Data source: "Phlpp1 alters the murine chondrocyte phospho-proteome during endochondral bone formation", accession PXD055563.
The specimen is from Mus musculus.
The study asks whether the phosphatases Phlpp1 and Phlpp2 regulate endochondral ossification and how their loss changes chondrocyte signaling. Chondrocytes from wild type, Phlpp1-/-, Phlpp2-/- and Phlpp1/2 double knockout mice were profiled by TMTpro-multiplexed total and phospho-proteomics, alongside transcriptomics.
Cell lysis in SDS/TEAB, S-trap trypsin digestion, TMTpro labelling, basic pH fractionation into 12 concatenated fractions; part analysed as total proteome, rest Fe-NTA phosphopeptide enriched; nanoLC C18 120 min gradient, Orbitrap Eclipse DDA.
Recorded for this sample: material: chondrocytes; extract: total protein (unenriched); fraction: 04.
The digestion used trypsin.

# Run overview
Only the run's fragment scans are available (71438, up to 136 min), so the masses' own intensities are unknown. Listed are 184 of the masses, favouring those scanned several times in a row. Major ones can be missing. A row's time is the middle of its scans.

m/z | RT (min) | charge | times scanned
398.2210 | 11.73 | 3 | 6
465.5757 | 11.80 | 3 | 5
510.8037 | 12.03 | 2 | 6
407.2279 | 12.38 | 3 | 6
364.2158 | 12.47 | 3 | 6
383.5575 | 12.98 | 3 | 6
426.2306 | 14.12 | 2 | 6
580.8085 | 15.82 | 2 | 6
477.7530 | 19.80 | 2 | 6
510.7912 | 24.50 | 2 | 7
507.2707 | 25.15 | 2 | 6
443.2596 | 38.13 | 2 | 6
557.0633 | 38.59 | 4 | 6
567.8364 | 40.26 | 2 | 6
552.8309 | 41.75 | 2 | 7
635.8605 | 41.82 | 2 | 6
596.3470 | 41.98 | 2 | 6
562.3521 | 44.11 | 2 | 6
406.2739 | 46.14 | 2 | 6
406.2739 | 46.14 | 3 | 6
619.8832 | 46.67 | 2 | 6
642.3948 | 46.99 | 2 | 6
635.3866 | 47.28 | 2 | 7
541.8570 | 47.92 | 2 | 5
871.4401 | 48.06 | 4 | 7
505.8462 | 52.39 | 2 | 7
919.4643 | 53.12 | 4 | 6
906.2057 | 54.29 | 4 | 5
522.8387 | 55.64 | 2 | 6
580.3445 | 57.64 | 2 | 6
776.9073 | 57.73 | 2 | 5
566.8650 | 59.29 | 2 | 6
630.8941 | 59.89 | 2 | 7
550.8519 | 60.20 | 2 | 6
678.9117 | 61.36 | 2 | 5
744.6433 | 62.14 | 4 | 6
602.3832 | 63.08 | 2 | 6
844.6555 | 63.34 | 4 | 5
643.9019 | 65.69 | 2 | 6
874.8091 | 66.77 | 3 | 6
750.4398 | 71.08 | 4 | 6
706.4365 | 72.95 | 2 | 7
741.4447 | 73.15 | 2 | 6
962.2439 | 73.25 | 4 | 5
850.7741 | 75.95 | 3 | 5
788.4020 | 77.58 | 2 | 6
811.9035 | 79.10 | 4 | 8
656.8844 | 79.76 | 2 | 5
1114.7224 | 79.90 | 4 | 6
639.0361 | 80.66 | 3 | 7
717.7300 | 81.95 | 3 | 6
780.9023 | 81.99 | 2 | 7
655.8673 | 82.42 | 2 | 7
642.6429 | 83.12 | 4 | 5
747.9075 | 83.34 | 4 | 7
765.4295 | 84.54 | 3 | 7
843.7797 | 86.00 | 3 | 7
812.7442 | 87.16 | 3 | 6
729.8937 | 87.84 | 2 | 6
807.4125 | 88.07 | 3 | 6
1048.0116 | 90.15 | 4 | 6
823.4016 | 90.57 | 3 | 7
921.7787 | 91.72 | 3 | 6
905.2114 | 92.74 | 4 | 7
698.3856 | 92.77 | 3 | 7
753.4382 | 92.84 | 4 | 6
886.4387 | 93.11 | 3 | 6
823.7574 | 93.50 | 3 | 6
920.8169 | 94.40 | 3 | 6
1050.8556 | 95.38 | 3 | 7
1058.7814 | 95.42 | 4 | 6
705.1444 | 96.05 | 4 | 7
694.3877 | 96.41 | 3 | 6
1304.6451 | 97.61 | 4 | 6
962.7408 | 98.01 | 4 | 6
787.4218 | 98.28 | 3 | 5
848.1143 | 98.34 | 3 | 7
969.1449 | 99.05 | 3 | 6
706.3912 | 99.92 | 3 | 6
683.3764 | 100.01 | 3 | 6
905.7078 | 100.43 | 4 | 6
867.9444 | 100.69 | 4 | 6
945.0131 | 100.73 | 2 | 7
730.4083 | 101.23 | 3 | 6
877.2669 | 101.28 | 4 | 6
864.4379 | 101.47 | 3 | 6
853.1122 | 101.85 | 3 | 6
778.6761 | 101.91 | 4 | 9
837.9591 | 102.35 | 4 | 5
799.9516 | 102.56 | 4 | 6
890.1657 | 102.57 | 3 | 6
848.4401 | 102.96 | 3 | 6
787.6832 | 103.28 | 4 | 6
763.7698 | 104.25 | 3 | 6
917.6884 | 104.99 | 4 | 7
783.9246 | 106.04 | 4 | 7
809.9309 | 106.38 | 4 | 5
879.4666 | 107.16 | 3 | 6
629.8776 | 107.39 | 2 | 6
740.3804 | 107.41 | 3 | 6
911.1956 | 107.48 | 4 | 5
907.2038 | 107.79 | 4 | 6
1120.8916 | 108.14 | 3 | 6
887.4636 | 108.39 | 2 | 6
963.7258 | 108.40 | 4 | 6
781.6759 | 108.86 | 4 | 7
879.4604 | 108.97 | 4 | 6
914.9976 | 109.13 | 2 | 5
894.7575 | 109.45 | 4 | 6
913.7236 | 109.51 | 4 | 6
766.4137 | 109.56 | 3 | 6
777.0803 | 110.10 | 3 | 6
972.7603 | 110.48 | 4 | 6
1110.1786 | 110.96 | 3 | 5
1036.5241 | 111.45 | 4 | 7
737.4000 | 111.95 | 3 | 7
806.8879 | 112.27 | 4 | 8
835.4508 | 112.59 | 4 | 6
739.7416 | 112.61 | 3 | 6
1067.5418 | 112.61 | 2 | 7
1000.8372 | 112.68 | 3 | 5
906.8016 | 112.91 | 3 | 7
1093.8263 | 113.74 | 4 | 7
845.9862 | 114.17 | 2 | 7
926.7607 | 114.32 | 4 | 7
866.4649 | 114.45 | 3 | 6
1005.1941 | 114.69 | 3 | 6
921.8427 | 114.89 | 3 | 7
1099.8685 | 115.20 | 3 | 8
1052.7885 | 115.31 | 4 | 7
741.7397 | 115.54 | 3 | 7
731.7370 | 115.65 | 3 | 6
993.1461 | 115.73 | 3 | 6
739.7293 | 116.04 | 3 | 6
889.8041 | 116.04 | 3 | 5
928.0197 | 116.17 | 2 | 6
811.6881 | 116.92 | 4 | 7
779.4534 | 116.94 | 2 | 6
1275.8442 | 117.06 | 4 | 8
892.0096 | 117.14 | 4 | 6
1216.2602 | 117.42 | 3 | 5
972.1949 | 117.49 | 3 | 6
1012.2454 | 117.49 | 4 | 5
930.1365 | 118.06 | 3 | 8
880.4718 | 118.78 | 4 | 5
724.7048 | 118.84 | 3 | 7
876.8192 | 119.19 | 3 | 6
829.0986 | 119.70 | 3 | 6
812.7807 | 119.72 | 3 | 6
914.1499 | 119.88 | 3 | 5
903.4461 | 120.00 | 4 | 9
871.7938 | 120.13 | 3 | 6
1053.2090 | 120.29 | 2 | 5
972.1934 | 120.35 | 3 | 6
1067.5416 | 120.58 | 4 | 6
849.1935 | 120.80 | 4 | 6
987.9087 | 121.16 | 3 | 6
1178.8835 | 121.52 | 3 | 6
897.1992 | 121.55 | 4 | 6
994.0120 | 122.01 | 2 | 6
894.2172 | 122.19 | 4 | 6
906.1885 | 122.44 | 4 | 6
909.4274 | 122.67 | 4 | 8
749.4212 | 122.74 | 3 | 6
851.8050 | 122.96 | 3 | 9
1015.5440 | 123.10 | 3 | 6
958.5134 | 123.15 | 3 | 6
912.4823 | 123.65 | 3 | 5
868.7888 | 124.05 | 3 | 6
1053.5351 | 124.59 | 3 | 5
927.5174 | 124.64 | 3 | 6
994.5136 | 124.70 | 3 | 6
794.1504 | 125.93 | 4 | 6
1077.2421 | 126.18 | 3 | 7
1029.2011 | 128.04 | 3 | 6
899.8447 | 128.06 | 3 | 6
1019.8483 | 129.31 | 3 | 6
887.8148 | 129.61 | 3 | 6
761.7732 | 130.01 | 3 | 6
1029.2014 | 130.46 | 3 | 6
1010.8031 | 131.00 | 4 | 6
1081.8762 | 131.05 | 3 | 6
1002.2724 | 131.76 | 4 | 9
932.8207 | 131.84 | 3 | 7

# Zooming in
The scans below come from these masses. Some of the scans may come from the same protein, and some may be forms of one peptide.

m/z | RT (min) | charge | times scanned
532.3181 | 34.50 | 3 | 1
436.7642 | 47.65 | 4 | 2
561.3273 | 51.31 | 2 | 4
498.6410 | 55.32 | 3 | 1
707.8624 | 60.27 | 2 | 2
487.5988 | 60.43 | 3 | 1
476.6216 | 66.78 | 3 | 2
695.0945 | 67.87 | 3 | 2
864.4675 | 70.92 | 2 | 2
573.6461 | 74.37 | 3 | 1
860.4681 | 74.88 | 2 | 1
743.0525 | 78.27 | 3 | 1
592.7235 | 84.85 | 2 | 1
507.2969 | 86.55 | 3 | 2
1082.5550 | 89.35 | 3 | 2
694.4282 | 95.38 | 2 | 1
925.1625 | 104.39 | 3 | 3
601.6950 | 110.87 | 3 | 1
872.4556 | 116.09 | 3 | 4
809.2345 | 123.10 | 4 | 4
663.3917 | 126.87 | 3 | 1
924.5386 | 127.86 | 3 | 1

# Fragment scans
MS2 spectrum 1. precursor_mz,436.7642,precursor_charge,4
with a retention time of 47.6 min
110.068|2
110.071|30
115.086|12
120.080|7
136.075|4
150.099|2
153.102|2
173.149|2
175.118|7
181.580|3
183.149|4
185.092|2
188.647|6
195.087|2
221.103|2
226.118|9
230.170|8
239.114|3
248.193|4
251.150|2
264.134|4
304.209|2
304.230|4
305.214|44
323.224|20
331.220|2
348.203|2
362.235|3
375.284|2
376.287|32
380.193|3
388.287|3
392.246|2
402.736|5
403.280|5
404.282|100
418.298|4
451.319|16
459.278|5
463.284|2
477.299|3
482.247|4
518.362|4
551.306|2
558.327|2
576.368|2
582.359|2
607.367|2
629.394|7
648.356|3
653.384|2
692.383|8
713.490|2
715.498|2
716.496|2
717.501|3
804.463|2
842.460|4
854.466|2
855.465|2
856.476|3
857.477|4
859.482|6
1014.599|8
Call: no confident match

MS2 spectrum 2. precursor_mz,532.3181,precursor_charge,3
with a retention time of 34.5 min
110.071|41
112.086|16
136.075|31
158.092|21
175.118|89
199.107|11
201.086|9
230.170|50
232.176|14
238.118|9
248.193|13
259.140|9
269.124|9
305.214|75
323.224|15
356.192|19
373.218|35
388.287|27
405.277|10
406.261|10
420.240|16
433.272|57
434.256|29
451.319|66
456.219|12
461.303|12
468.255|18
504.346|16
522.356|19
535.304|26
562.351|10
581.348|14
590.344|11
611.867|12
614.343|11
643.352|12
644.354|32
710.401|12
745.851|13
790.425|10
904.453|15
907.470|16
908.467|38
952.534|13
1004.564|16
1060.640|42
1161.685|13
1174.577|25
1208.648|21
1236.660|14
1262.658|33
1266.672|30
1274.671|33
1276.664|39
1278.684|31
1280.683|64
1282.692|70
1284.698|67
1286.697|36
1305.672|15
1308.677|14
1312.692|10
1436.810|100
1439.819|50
Call: (+304.21)-ETPASK(+304.21)PTR
Confidence: 0.99
Protein: CapZ-interacting protein (Rcsd1, Q3UZA1)
Peak assignments: y1 at 175.12; whole tag at 305.21; y7 at 1060.64; y3 at 373.22; b1 at 434.26; b2 at 535.30; y1-NH3 at 158.09; y3-NH3 at 356.19; imm. R-NH3 at 112.09; y8++ at 581.35; y8 at 1161.69; b6++ at 611.87; b3-H2O at 614.34; b5 at 790.43; a1 at 406.26; y2-NH3 at 259.14

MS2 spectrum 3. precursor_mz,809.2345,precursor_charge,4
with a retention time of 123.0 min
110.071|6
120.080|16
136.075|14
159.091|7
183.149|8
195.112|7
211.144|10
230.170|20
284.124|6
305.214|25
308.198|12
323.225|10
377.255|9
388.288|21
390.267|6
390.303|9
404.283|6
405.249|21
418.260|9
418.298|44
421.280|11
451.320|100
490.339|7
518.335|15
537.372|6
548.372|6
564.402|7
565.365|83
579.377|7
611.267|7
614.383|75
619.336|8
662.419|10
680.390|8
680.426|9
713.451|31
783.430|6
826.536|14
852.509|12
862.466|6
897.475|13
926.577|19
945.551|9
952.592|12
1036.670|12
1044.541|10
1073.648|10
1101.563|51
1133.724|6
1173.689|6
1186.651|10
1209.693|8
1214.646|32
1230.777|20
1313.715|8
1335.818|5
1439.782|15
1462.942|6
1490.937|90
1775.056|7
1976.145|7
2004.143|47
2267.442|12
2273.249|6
Call: (+304.21)-LFPPWIK(+304.21)PADTEPPPLLVYK(+304.21)
Confidence: 0.99
Protein: Pre-mRNA-processing-splicing factor 8 (Prpf8, Q99PV0)
Peak assignments: y1 at 451.32; b7 at 1490.94; b2 at 565.37; y2 at 614.38; b12 at 2004.14; b1 at 418.30; y3 at 713.45; whole tag at 305.21; internal PPPL at 405.25; y8 at 1230.78; internal PPWIK(+304.21) at 926.58; imm. F at 120.08; internal PPPLL at 518.34; imm. Y at 136.08; y4 at 826.54; y6 at 1036.67; internal PPL at 308.20; internal PPLL at 421.28; internal PL at 211.14; b3 at 662.42; a1 at 390.30; b5 at 945.55; internal PL-CO at 183.15; a12 at 1976.15; imm. W at 159.09; internal PADTEP at 611.27; internal PP at 195.11; a7 at 1462.94; internal PAD at 284.12; y7 at 1133.72; a2 at 537.37

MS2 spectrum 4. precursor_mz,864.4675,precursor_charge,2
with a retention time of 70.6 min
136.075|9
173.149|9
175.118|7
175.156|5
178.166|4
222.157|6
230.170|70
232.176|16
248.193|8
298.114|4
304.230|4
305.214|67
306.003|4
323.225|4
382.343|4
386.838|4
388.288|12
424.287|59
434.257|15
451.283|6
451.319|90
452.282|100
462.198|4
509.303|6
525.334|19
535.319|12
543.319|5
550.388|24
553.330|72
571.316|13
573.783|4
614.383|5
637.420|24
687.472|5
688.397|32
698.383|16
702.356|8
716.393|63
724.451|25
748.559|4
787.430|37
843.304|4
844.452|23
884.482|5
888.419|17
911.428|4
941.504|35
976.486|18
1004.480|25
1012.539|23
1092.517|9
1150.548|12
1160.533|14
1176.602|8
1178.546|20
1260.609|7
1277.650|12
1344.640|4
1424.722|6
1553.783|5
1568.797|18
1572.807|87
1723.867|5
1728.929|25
Call: (+304.21)-FTYAGC(+57.02)SSVK(+304.21)
Confidence: 0.99
Protein: CCN family member 1 (Ccn1, P18406)
Peak assignments: b1 at 452.28; y1 at 451.32; b2 at 553.33; whole tag at 305.21; b3 at 716.39; a1 at 424.29; b4 at 787.43; y6 at 941.50; a3 at 688.40; b6 at 1004.48; y4 at 724.45; y3 at 637.42; y2 at 550.39; y7 at 1012.54; b5 at 844.45; b8 at 1178.55; a2 at 525.33; a6 at 976.49; b3-H2O at 698.38; b8-H2O at 1160.53; b2-H2O at 535.32; a8 at 1150.55; imm. Y at 136.08; y5 at 884.48

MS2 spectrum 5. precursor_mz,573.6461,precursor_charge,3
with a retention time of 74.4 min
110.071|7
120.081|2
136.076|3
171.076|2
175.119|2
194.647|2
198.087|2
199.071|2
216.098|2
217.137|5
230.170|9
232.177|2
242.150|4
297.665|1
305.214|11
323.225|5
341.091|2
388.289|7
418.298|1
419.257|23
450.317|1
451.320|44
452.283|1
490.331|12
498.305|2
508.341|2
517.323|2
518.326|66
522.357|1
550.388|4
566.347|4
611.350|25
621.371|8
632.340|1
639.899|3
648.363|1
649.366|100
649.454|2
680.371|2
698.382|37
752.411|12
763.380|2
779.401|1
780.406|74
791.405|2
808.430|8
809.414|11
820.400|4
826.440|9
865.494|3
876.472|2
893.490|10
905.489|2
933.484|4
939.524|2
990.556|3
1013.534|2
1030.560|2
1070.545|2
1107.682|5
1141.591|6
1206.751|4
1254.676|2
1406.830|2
Call: (+304.21)-NVMMIQSC(+57.02)K(+304.21)
Confidence: 0.99
Protein: CCN family member 1 (Ccn1, P18406)
Peak assignments: b3 at 649.37; b4 at 780.41; b2 at 518.33; y1 at 451.32; y3 at 698.38; y2 at 611.35; b1 at 419.26; a4 at 752.41; a2 at 490.33; whole tag at 305.21; y4-NH3 at 809.41; b5 at 893.49; y4 at 826.44; y4-H2O at 808.43; a3 at 621.37; internal IQ at 242.15; a5 at 865.49; y5 at 939.52; b4-NH3 at 763.38; y3-H2O at 680.37; internal QS-H2O at 198.09; internal QS at 216.10; b5-NH3 at 876.47; y2-NH3++ at 297.67; b3-NH3 at 632.34

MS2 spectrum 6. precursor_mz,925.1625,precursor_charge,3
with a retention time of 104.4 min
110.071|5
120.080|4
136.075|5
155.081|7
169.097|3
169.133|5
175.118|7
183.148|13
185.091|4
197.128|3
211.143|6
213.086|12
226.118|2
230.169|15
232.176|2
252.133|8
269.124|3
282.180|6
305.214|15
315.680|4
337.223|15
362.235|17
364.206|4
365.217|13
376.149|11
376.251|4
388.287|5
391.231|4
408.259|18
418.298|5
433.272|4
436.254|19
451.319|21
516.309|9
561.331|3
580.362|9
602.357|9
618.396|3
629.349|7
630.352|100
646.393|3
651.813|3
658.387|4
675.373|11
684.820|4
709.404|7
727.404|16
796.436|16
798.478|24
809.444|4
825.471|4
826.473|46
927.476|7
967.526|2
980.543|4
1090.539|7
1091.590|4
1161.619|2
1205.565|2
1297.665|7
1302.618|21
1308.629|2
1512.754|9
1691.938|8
Call: (+304.21)-GPGNPVPGPLAPLPDYMSEEK(+304.21)
Confidence: 0.99
Protein: Pre-mRNA-processing-splicing factor 8 (Prpf8, Q99PV0)
Peak assignments: b4 at 630.35; b6 at 826.47; a6 at 798.48; y1 at 451.32; y8 at 1302.62; internal PGPLA at 436.25; b1 at 362.24; b5 at 727.40; y4 at 796.44; whole tag at 305.21; internal PL-CO at 183.15; internal PGPL at 365.22; internal PD at 213.09; internal PDY at 376.15; a4 at 602.36; y2 at 580.36; y10 at 1512.75; b3 at 516.31; internal PGP at 252.13; internal PG at 155.08; y5 at 927.48; y6 at 1090.54; y3 at 709.40; internal PL at 211.14; internal PLA at 282.18; internal PV-CO at 169.13; imm. Y at 136.08; b6-NH3 at 809.44; b8 at 980.54; internal PD-CO at 185.09; internal PGN at 269.12; internal AP at 169.10; internal PV at 197.13; y8++ at 651.81; y7 at 1205.57

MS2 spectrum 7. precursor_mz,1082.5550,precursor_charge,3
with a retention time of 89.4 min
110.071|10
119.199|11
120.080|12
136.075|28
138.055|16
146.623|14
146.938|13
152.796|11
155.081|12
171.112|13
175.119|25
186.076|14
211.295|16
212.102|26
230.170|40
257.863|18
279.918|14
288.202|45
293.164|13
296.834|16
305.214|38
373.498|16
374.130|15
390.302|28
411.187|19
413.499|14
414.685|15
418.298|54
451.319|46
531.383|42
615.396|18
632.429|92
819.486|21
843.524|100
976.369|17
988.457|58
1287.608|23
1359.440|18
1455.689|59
Call: (+304.21)-LLTPNPGYGTQVGTSPAPTTPTEEEDLR
Confidence: 0.90
Protein: Mucolipin-1 (Mcoln1, Q99J21)
Peak assignments: b5 at 843.52; b3 at 632.43; y13 at 1455.69; y8 at 988.46; b1 at 418.30; y2 at 288.20; b2 at 531.38; whole tag at 305.21; imm. Y at 136.08; a1 at 390.30; internal PN at 212.10; y1 at 175.12; y11 at 1287.61; internal PG at 155.08

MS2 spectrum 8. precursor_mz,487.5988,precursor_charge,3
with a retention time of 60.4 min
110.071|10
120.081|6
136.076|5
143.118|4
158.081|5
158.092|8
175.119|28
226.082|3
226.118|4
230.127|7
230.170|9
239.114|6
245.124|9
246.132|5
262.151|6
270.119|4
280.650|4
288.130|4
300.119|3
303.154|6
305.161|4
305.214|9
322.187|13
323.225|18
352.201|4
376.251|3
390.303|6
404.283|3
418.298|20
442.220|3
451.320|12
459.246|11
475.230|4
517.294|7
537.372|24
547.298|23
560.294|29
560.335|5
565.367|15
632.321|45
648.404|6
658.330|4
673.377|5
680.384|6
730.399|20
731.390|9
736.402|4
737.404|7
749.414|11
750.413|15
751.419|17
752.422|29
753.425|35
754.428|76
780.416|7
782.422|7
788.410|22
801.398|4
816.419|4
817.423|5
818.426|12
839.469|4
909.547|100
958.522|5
Call: (+304.21)-Q(-17.03)TDVGITHFR
Confidence: 0.75
Protein: Pre-mRNA-processing-splicing factor 8 (Prpf8, Q99PV0), if the peptide is right
Peak assignments: b3 at 632.32; y4 at 560.29; y1 at 175.12; b5 at 788.41; y6 at 730.40; y2 at 322.19; y3 at 459.25; imm. H at 110.07; whole tag at 305.21; b4 at 731.39; y1-NH3 at 158.09; b2 at 517.29; y3++ at 230.13; imm. F at 120.08; y5 at 673.38; y4++ at 280.65; internal ITH at 352.20; y2-NH3 at 305.16; y3-NH3 at 442.22

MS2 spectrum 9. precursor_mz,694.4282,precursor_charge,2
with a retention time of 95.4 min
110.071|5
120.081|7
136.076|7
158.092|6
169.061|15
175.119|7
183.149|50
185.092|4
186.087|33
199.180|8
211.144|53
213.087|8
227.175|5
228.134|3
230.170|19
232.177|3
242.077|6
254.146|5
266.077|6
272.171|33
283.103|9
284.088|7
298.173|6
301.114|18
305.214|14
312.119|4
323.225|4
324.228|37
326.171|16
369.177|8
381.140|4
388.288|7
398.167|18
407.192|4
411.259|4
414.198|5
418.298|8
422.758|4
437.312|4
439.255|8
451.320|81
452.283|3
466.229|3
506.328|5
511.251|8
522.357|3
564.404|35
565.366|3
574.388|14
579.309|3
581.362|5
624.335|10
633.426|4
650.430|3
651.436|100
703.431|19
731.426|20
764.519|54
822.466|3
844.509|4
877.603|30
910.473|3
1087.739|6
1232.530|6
Call: NADPILISLK(+304.21)
Confidence: 0.99
Protein: Coronin-1C (Coro1c, Q9WUM4)
Peak assignments: y3 at 651.44; y1 at 451.32; y4 at 764.52; internal PI at 211.14; internal PI-CO at 183.15; internal PIL at 324.23; y2 at 564.40; b2 at 186.09; y5 at 877.60; b4 at 398.17; b3 at 301.11; internal DPI at 326.17; b2-NH3 at 169.06; whole tag at 305.21; b6 at 624.34; b3-H2O at 283.10; internal DPIL at 439.26; b5 at 511.25; internal DP at 213.09; internal IL-CO at 199.18; b3-NH3 at 284.09; a2 at 158.09; y7 at 1087.74; internal IL at 227.18; y3-H2O at 633.43; b4-NH3 at 381.14; internal PILI at 437.31; internal DP-CO at 185.09

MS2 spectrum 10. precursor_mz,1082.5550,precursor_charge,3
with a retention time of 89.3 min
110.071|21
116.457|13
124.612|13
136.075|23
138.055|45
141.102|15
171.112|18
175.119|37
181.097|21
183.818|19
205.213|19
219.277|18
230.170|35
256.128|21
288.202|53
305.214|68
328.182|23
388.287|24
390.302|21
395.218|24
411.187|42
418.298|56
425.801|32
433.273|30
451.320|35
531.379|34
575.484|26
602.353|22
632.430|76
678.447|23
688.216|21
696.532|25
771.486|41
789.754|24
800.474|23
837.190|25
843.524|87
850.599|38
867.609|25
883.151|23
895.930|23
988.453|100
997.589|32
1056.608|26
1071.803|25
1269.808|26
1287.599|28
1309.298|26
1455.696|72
Same precursor as scan 7 and at about the same time. The peaks in common include that scan's b2, b3, b5, y1, y2, y8, y11 and y13.
Call: (+304.21)-LLTPNPGYGTQVGTSPAPTTPTEEEDLR
Confidence: 0.90
Protein: Mucolipin-1 (Mcoln1, Q99J21)
Peak assignments: y8 at 988.45; b5 at 843.52; b3 at 632.43; y13 at 1455.70; whole tag at 305.21; b1 at 418.30; y2 at 288.20; y1 at 175.12; b2 at 531.38; b7 at 997.59; y11 at 1287.60; imm. Y at 136.08; a1 at 390.30; internal SPA at 256.13

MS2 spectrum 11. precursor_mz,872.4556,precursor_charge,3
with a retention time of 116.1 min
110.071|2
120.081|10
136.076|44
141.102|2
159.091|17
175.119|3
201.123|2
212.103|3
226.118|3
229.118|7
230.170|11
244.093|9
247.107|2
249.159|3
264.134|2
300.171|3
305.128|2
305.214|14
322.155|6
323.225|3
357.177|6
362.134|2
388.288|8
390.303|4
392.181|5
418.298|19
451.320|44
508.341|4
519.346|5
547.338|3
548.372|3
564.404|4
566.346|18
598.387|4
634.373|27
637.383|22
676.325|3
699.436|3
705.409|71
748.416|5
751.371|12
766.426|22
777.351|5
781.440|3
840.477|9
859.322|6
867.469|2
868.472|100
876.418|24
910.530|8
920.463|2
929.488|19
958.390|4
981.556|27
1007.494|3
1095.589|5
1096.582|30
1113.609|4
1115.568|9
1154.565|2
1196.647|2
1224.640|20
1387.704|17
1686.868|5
Call: (+304.21)-ITDAYLDQYLWYEADK(+304.21)
Confidence: 0.99
Protein: Pre-mRNA-processing-splicing factor 8 (Prpf8, Q99PV0)
Peak assignments: b5 at 868.47; b4 at 705.41; imm. Y at 136.08; y1 at 451.32; b7 at 1096.58; b6 at 981.56; b3 at 634.37; y3 at 637.38; y4 at 766.43; b8 at 1224.64; y5 at 929.49; b1 at 418.30; y2 at 566.35; imm. W at 159.09; b9 at 1387.70; whole tag at 305.21; a5 at 840.48; y6 at 1115.57; internal DQ at 244.09; internal LD at 229.12; internal LDQ at 357.18; b11 at 1686.87; b2 at 519.35; internal YLD at 392.18; y4-H2O at 748.42; a1 at 390.30; internal LW at 300.17; a8 at 1196.65; internal LD-CO at 201.12

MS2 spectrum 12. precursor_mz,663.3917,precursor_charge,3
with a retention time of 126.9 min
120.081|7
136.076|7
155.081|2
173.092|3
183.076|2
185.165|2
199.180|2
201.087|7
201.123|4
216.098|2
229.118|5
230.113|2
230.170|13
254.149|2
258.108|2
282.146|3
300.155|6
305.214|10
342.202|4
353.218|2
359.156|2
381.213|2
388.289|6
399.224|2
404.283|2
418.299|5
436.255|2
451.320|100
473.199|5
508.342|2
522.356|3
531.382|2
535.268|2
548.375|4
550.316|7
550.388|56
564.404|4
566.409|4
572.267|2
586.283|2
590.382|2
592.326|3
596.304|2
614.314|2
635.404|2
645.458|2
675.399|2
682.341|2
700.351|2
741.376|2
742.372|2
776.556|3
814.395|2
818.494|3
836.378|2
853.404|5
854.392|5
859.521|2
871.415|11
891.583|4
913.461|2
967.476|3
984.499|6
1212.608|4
Call: EAVVNTQELLDLLVK(+304.21)
Confidence: 0.99
Protein: Pre-mRNA-processing-splicing factor 8 (Prpf8, Q99PV0)
Peak assignments: y1 at 451.32; y2 at 550.39; b8 at 871.42; whole tag at 305.21; b2 at 201.09; b3 at 300.16; b9 at 984.50; b8-H2O at 853.40; b8-NH3 at 854.39; internal NTQE at 473.20; internal LD at 229.12; internal LLD at 342.20; y5 at 891.58; b11 at 1212.61; internal LD-CO at 201.12; b9-NH3 at 967.48; b3-H2O at 282.15; y4 at 776.56; a2 at 173.09; b6-H2O at 596.30; internal QE at 258.11; internal TQE at 359.16; b2-H2O at 183.08; b7 at 742.37; b4 at 399.22; b6 at 614.31; internal NT at 216.10; b4-H2O at 381.21; y3-H2O at 645.46; internal TQ at 230.11

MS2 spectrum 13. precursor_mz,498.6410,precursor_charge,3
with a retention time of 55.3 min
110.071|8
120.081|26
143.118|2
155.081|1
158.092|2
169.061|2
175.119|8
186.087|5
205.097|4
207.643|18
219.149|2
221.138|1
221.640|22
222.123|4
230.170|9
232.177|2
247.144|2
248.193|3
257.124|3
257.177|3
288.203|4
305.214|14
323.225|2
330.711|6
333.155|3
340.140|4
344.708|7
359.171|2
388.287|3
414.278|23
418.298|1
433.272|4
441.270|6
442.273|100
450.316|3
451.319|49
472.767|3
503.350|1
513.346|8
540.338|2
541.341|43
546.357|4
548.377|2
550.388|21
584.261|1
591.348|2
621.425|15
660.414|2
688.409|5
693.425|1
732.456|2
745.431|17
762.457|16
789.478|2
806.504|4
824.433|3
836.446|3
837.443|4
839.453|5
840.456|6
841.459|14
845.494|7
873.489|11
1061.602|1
Call: (+304.21)-HVFGQAVK(+304.21)
Confidence: 0.99
Protein: Coronin-1C (Coro1c, Q9WUM4)
Peak assignments: b1 at 442.27; y1 at 451.32; b2 at 541.34; imm. F at 120.08; a1 at 414.28; b1++ at 221.64; y2 at 550.39; b4 at 745.43; y3 at 621.43; whole tag at 305.21; b5 at 873.49; imm. H at 110.07; a2 at 513.35; a5 at 845.49; b3++ at 344.71; b3 at 688.41; internal GQ at 186.09; y5 at 806.50; internal FG at 205.10; internal FGQ at 333.16; internal GQA at 257.12; b6++ at 472.77; internal VF-CO at 219.15; y4-NH3 at 732.46; a3 at 660.41; y5-NH3 at 789.48; internal VF at 247.14; internal GQ-CO at 158.09

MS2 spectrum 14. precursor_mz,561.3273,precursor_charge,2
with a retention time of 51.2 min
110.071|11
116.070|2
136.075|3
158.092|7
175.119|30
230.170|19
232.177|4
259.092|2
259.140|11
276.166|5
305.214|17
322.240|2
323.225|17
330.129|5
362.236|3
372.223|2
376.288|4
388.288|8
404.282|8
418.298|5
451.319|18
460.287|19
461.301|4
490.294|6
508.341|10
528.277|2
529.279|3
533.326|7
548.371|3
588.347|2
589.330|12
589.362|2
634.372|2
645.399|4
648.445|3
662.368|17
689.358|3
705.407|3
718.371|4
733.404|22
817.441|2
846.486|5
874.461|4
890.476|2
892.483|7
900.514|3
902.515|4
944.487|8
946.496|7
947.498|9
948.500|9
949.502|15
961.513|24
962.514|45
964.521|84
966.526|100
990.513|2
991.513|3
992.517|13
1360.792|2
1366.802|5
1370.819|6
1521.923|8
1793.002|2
Call: (+304.21)-VEEAITR
Confidence: 0.80
Runners-up: (+304.21)-VEEALTR (confidence 0.15)
Protein: HSPB1-associated protein 1 (Hspbap1, Q8BK58)
Peak assignments for the first candidate: y1 at 175.12; b4 at 733.40; y4 at 460.29; whole tag at 305.21; b3 at 662.37; y5 at 589.33; y2-NH3 at 259.14; b1 at 404.28; y1-NH3 at 158.09; b2 at 533.33; y2 at 276.17; b5 at 846.49; internal EEA at 330.13; y6 at 718.37; a1 at 376.29; a4 at 705.41; y3-NH3 at 372.22; a3 at 634.37

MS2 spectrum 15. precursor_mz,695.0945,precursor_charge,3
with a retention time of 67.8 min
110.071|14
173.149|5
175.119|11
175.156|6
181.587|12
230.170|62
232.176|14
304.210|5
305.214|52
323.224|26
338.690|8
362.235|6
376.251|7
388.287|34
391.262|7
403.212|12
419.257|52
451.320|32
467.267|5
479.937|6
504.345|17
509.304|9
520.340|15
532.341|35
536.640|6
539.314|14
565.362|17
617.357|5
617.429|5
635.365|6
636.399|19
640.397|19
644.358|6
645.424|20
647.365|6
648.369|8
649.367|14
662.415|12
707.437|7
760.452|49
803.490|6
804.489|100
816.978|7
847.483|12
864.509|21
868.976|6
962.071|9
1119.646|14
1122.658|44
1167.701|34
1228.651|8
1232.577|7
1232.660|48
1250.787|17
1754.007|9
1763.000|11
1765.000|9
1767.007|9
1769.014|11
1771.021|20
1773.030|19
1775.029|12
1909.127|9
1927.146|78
Call: (+304.21)-NILDSK(+304.21)PAANK(+304.21)
Confidence: 0.99
Protein: Coronin-1C (Coro1c, Q9WUM4)
Peak assignments: y5 at 804.49; whole tag at 305.21; b1 at 419.26; b4 at 760.45; b2 at 532.34; y1 at 451.32; b3 at 645.42; y3 at 636.40; b6++ at 640.40; y2 at 565.36; a2 at 504.35; b5 at 847.48; y7++ at 662.42; y4 at 707.44; a1 at 391.26; b10++ at 816.98; internal DSK(+304.21) at 635.37; a3 at 617.43; internal DSK(+304.21)-H2O at 617.36

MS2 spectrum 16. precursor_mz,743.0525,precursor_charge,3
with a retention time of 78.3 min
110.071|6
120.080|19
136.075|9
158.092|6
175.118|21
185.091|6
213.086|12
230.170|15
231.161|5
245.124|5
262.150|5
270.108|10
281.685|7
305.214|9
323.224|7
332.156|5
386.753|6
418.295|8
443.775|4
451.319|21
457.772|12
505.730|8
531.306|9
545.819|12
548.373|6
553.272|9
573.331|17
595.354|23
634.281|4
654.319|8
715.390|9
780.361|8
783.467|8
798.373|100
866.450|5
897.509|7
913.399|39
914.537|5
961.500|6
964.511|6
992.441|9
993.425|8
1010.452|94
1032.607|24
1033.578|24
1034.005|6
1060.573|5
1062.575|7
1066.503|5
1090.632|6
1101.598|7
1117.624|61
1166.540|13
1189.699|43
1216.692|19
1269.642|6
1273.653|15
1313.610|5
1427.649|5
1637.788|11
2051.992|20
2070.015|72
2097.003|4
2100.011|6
Call: (+304.21)-REPLNFGVPDGSTGFSSR
Confidence: 0.99
Protein: Receptor-binding cancer antigen expressed on SiSo cells (Ebag9, Q9D0V7)
Peak assignments: y8 at 798.37; y10 at 1010.45; y9 at 913.40; y1 at 175.12; imm. F at 120.08; b2-NH3 at 573.33; y12 at 1166.54; b5++ at 457.77; internal PD at 213.09; y16 at 1637.79; internal PDG at 270.11; whole tag at 305.21; y10-H2O at 992.44; b10++ at 715.39; y5 at 553.27; b6++ at 531.31; y6 at 654.32; y8-H2O at 780.36; y10-NH3 at 993.43; b4-NH3 at 783.47; y10++ at 505.73; b5-NH3 at 897.51; b7-NH3 at 1101.60; internal PD-CO at 185.09; y1-NH3 at 158.09; b5 at 914.54; y2-NH3 at 245.12; y14 at 1427.65; y2 at 262.15; b14++ at 866.45; y3-NH3 at 332.16; b1++ at 231.16; y13 at 1313.61

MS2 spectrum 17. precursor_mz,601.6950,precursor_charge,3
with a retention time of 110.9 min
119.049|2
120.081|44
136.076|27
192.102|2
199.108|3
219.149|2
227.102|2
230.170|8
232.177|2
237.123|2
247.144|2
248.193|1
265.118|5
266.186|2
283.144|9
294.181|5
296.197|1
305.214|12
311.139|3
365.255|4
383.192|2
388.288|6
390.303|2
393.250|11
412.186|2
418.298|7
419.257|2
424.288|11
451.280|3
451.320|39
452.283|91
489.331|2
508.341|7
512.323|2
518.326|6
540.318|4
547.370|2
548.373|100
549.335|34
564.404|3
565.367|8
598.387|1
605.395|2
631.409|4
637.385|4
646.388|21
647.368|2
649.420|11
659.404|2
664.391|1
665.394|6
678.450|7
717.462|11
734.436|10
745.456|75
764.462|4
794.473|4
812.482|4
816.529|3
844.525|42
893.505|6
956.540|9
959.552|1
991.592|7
Call: (+304.21)-FPPVVFYTPK(+304.21)
Confidence: 0.99
Protein: Pre-mRNA-processing-splicing factor 8 (Prpf8, Q99PV0)
Peak assignments: y2 at 548.37; b1 at 452.28; b4 at 745.46; imm. F at 120.08; b5 at 844.53; y1 at 451.32; b2 at 549.34; imm. Y at 136.08; b3 at 646.39; whole tag at 305.21; y3 at 649.42; internal PPVV at 393.25; a1 at 424.29; a4 at 717.46; internal FY-CO at 283.14; b6 at 991.59; internal PPV at 294.18; internal YT at 265.12; y4 at 812.48; internal PPVVF at 540.32; y3-H2O at 631.41; y4-H2O at 794.47; a5 at 816.53; internal FY at 311.14; internal TP at 199.11; internal VF-CO at 219.15; internal VF at 247.14; internal FYT at 412.19; internal YT-CO at 237.12; y5 at 959.55; internal PVV at 296.20

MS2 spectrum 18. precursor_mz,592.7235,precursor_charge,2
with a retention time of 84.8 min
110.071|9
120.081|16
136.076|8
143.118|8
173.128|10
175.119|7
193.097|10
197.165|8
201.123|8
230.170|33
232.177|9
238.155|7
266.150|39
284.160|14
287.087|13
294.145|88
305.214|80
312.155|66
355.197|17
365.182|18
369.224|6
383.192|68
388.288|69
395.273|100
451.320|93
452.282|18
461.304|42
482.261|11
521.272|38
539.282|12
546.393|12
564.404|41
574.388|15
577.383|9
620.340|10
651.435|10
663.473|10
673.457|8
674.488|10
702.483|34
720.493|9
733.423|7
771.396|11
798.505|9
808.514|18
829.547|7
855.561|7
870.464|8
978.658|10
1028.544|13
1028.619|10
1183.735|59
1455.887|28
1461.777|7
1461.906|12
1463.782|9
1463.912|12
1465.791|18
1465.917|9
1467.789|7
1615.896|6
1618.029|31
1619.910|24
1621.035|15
Call: no peptide assigned

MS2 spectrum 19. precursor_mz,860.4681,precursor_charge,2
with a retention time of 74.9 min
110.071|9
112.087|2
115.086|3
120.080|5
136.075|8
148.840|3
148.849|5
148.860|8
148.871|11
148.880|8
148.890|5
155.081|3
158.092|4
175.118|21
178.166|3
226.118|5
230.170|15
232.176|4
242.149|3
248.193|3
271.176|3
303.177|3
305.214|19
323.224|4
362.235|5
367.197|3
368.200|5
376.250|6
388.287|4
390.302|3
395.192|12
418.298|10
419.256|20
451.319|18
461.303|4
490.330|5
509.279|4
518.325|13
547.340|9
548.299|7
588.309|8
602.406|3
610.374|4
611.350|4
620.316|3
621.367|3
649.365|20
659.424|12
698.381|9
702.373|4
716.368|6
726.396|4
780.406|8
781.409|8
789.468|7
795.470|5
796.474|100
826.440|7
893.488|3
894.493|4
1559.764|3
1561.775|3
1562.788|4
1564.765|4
Call: (+304.21)-NVMMIQSC(+57.02)K(+304.21) at M+1
Confidence: 0.99
Protein: CCN family member 1 (Ccn1, P18406)
Peak assignments: b3 at 649.37; b1 at 419.26; whole tag at 305.21; y1 at 451.32; b2 at 518.33; y3 at 698.38; b4 M+1 at 781.41; b4 at 780.41; y4 at 826.44; a2 at 490.33; b5 M+1 at 894.49; y2 at 611.35; b5 at 893.49; a3 at 621.37

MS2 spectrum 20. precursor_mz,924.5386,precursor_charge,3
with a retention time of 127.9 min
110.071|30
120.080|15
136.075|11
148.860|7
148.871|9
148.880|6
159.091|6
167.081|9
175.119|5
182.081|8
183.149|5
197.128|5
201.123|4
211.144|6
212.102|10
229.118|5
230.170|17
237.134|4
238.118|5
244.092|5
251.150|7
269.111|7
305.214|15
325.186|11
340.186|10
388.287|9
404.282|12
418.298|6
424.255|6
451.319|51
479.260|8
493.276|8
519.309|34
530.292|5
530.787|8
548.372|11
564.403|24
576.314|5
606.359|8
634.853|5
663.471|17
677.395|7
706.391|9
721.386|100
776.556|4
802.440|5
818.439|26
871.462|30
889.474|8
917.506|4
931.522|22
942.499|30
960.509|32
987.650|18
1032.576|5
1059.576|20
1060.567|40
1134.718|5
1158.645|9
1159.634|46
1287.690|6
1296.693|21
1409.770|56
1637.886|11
Call: (+304.21)-GMLDPLEVHLLDFPNIVIK(+304.21)
Confidence: 0.99
Protein: Pre-mRNA-processing-splicing factor 8 (Prpf8, Q99PV0)
Peak assignments: b4 at 721.39; b10 at 1409.77; y1 at 451.32; b8 at 1159.63; b7 at 1060.57; imm. H at 110.07; b5 at 818.44; y2 at 564.40; b6 at 931.52; b9 at 1296.69; y6 at 987.65; y3 at 663.47; whole tag at 305.21; imm. F at 120.08; b12 at 1637.89; internal PNI at 325.19; internal PLE at 340.19; internal PN at 212.10; b2 at 493.28; b3 at 606.36; internal LEVH at 479.26; internal HL at 251.15; internal PL at 211.14; internal PNIV at 424.26; internal LD at 229.12; y7 at 1134.72; internal PLEVH at 576.31; internal PL-CO at 183.15; a7 at 1032.58; y4 at 776.56; internal VH at 237.13; internal LD-CO at 201.12

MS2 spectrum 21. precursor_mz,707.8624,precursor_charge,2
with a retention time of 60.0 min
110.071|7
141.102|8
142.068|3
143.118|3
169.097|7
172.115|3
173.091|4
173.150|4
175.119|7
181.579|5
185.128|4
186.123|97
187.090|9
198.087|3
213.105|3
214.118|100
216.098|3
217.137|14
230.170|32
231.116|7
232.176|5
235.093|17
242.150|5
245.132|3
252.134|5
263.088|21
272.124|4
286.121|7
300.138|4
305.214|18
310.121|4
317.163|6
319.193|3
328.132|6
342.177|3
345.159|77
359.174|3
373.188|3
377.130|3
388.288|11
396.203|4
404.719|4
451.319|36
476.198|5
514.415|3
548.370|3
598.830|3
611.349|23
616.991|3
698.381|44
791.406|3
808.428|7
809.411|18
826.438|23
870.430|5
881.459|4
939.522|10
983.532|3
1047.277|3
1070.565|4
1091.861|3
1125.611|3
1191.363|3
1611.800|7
Against scan 5, this peptide measures about 304.21 Da lighter. The peaks in common include that scan's y1, y2, y3, y4 and y5. Shifted by that mass: scan 5's b2 to 214.12, b3 to 345.16, b4 to 476.20.
Call: NVMMIQSC(+57.02)K(+304.21)
Confidence: 0.99
Protein: CCN family member 1 (Ccn1, P18406)
Peak assignments: b2 at 214.12; a2 at 186.12; b3 at 345.16; y3 at 698.38; y1 at 451.32; y2 at 611.35; y4 at 826.44; internal MM at 263.09; y4-NH3 at 809.41; whole tag at 305.21; internal MM-CO at 235.09; internal MI-CO at 217.14; y5 at 939.52; internal VM at 231.12; y4-H2O at 808.43; a3 at 317.16; b3-NH3 at 328.13; internal IQ at 242.15; b4 at 476.20; y4-H2O++ at 404.72; y6 at 1070.57; internal MIQ at 373.19; internal QS-H2O at 198.09; internal QS at 216.10; internal MI at 245.13

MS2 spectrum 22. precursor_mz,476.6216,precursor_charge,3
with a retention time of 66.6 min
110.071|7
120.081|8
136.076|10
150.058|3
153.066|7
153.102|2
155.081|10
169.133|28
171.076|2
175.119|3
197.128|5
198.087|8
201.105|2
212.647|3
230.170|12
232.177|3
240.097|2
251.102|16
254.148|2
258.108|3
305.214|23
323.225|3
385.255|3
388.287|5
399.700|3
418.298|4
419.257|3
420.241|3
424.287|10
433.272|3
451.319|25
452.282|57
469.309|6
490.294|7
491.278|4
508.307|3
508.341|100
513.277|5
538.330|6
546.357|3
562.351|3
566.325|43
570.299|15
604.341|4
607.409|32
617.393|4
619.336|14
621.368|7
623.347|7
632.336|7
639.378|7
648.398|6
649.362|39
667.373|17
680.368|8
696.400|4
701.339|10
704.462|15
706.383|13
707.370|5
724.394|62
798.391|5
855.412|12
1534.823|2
Call: (+304.21)-FNTGPVGK(+304.21)
Confidence: 0.99
Protein: Pre-mRNA-processing-splicing factor 8 (Prpf8, Q99PV0)
Peak assignments: y2 at 508.34; b4 at 724.39; b1 at 452.28; b2 at 566.33; b3-H2O at 649.36; y3 at 607.41; internal PV-CO at 169.13; y1 at 451.32; whole tag at 305.21; b3 at 667.37; y4 at 704.46; b4-H2O at 706.38; a1 at 424.29; internal GP at 155.08; imm. F at 120.08; a3 at 639.38; a2 at 538.33; internal PV at 197.13; b4-NH3 at 707.37; a4 at 696.40; internal GPV at 254.15

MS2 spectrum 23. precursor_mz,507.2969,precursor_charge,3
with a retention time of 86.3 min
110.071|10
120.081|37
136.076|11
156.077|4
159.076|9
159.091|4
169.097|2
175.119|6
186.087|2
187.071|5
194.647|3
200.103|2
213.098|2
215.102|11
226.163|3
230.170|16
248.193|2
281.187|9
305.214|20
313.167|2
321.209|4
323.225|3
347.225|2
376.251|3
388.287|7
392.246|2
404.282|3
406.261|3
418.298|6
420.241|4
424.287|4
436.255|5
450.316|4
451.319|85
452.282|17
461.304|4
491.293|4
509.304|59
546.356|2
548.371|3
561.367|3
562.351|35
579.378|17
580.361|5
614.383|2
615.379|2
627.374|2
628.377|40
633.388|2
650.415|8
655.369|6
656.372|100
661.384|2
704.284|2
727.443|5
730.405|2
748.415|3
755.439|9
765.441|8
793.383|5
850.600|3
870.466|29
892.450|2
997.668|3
Call: (+304.21)-FGFVDAQK(+304.21)
Confidence: 0.99
Protein: Pre-mRNA-processing-splicing factor 8 (Prpf8, Q99PV0)
Peak assignments: b3 at 656.37; y1 at 451.32; b2 at 509.30; a3 at 628.38; imm. F at 120.08; y2-NH3 at 562.35; b5 at 870.47; whole tag at 305.21; b1 at 452.28; y2 at 579.38; internal VD at 215.10; b4 at 755.44; internal DA-CO at 159.08; y3 at 650.42; y4 at 765.44; a4 at 727.44; internal DA at 187.07; b2-H2O at 491.29; a1 at 424.29; y2-H2O at 561.37; y1++ at 226.16; y4-NH3 at 748.42; y3-NH3 at 633.39; internal AQ at 200.10

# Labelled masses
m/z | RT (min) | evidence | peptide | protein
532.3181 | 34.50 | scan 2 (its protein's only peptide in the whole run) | (+304.21)-ETPASK(+304.21)PTR | Rcsd1 (rests on one peptide)
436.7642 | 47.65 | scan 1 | no label | -
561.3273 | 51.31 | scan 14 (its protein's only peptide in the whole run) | (+304.21)-VEEAITR (I or L uncertain) | Hspbap1 (rests on one peptide)
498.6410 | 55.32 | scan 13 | (+304.21)-HVFGQAVK(+304.21) | Coro1c
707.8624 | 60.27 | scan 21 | NVMMIQSC(+57.02)K(+304.21) | Ccn1
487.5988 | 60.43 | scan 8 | (+304.21)-Q(-17.03)TDVGITHFR (uncertain) | Prpf8, if the peptide is right
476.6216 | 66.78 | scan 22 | (+304.21)-FNTGPVGK(+304.21) | Prpf8
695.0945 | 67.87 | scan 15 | (+304.21)-NILDSK(+304.21)PAANK(+304.21) | Coro1c
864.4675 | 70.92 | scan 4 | (+304.21)-FTYAGC(+57.02)SSVK(+304.21) | Ccn1
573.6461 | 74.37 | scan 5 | (+304.21)-NVMMIQSC(+57.02)K(+304.21) | Ccn1
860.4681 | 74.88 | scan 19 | (+304.21)-NVMMIQSC(+57.02)K(+304.21) at M+1 | Ccn1
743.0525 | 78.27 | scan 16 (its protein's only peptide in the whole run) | (+304.21)-REPLNFGVPDGSTGFSSR | Ebag9 (rests on one peptide)
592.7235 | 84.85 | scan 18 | no label | -
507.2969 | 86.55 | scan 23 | (+304.21)-FGFVDAQK(+304.21) | Prpf8
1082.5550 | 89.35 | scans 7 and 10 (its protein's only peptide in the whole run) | (+304.21)-LLTPNPGYGTQVGTSPAPTTPTEEEDLR | Mcoln1 (rests on one peptide)
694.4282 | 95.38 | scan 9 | NADPILISLK(+304.21) | Coro1c
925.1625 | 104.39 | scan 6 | (+304.21)-GPGNPVPGPLAPLPDYMSEEK(+304.21) | Prpf8
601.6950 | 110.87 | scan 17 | (+304.21)-FPPVVFYTPK(+304.21) | Prpf8
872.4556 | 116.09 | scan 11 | (+304.21)-ITDAYLDQYLWYEADK(+304.21) | Prpf8
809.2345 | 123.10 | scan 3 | (+304.21)-LFPPWIK(+304.21)PADTEPPPLLVYK(+304.21) | Prpf8
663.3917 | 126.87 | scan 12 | EAVVNTQELLDLLVK(+304.21) | Prpf8
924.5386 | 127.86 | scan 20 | (+304.21)-GMLDPLEVHLLDFPNIVIK(+304.21) | Prpf8

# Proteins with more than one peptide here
- Scans 3, 6, 11, 12, 17, 20, 22 and 23: 8 peptides of Pre-mRNA-processing-splicing factor 8 (Prpf8, Q99PV0). These scans cover residues 9-29, 51-58, 616-623, 917-932, 935-954, 1276-1290, 1311-1320 and 1867-1885 of its 2335 residues. Scan 8 may belong here too.
- Scans 4, 5, 19 and 21: 2 peptides of CCN family member 1 (Ccn1, P18406). These scans cover residues 296-305 and 344-352 of its 379 residues.
- Scans 9, 13 and 15: 3 peptides of Coronin-1C (Coro1c, Q9WUM4). These scans cover residues 12-19, 382-391 and 408-418 of its 474 residues.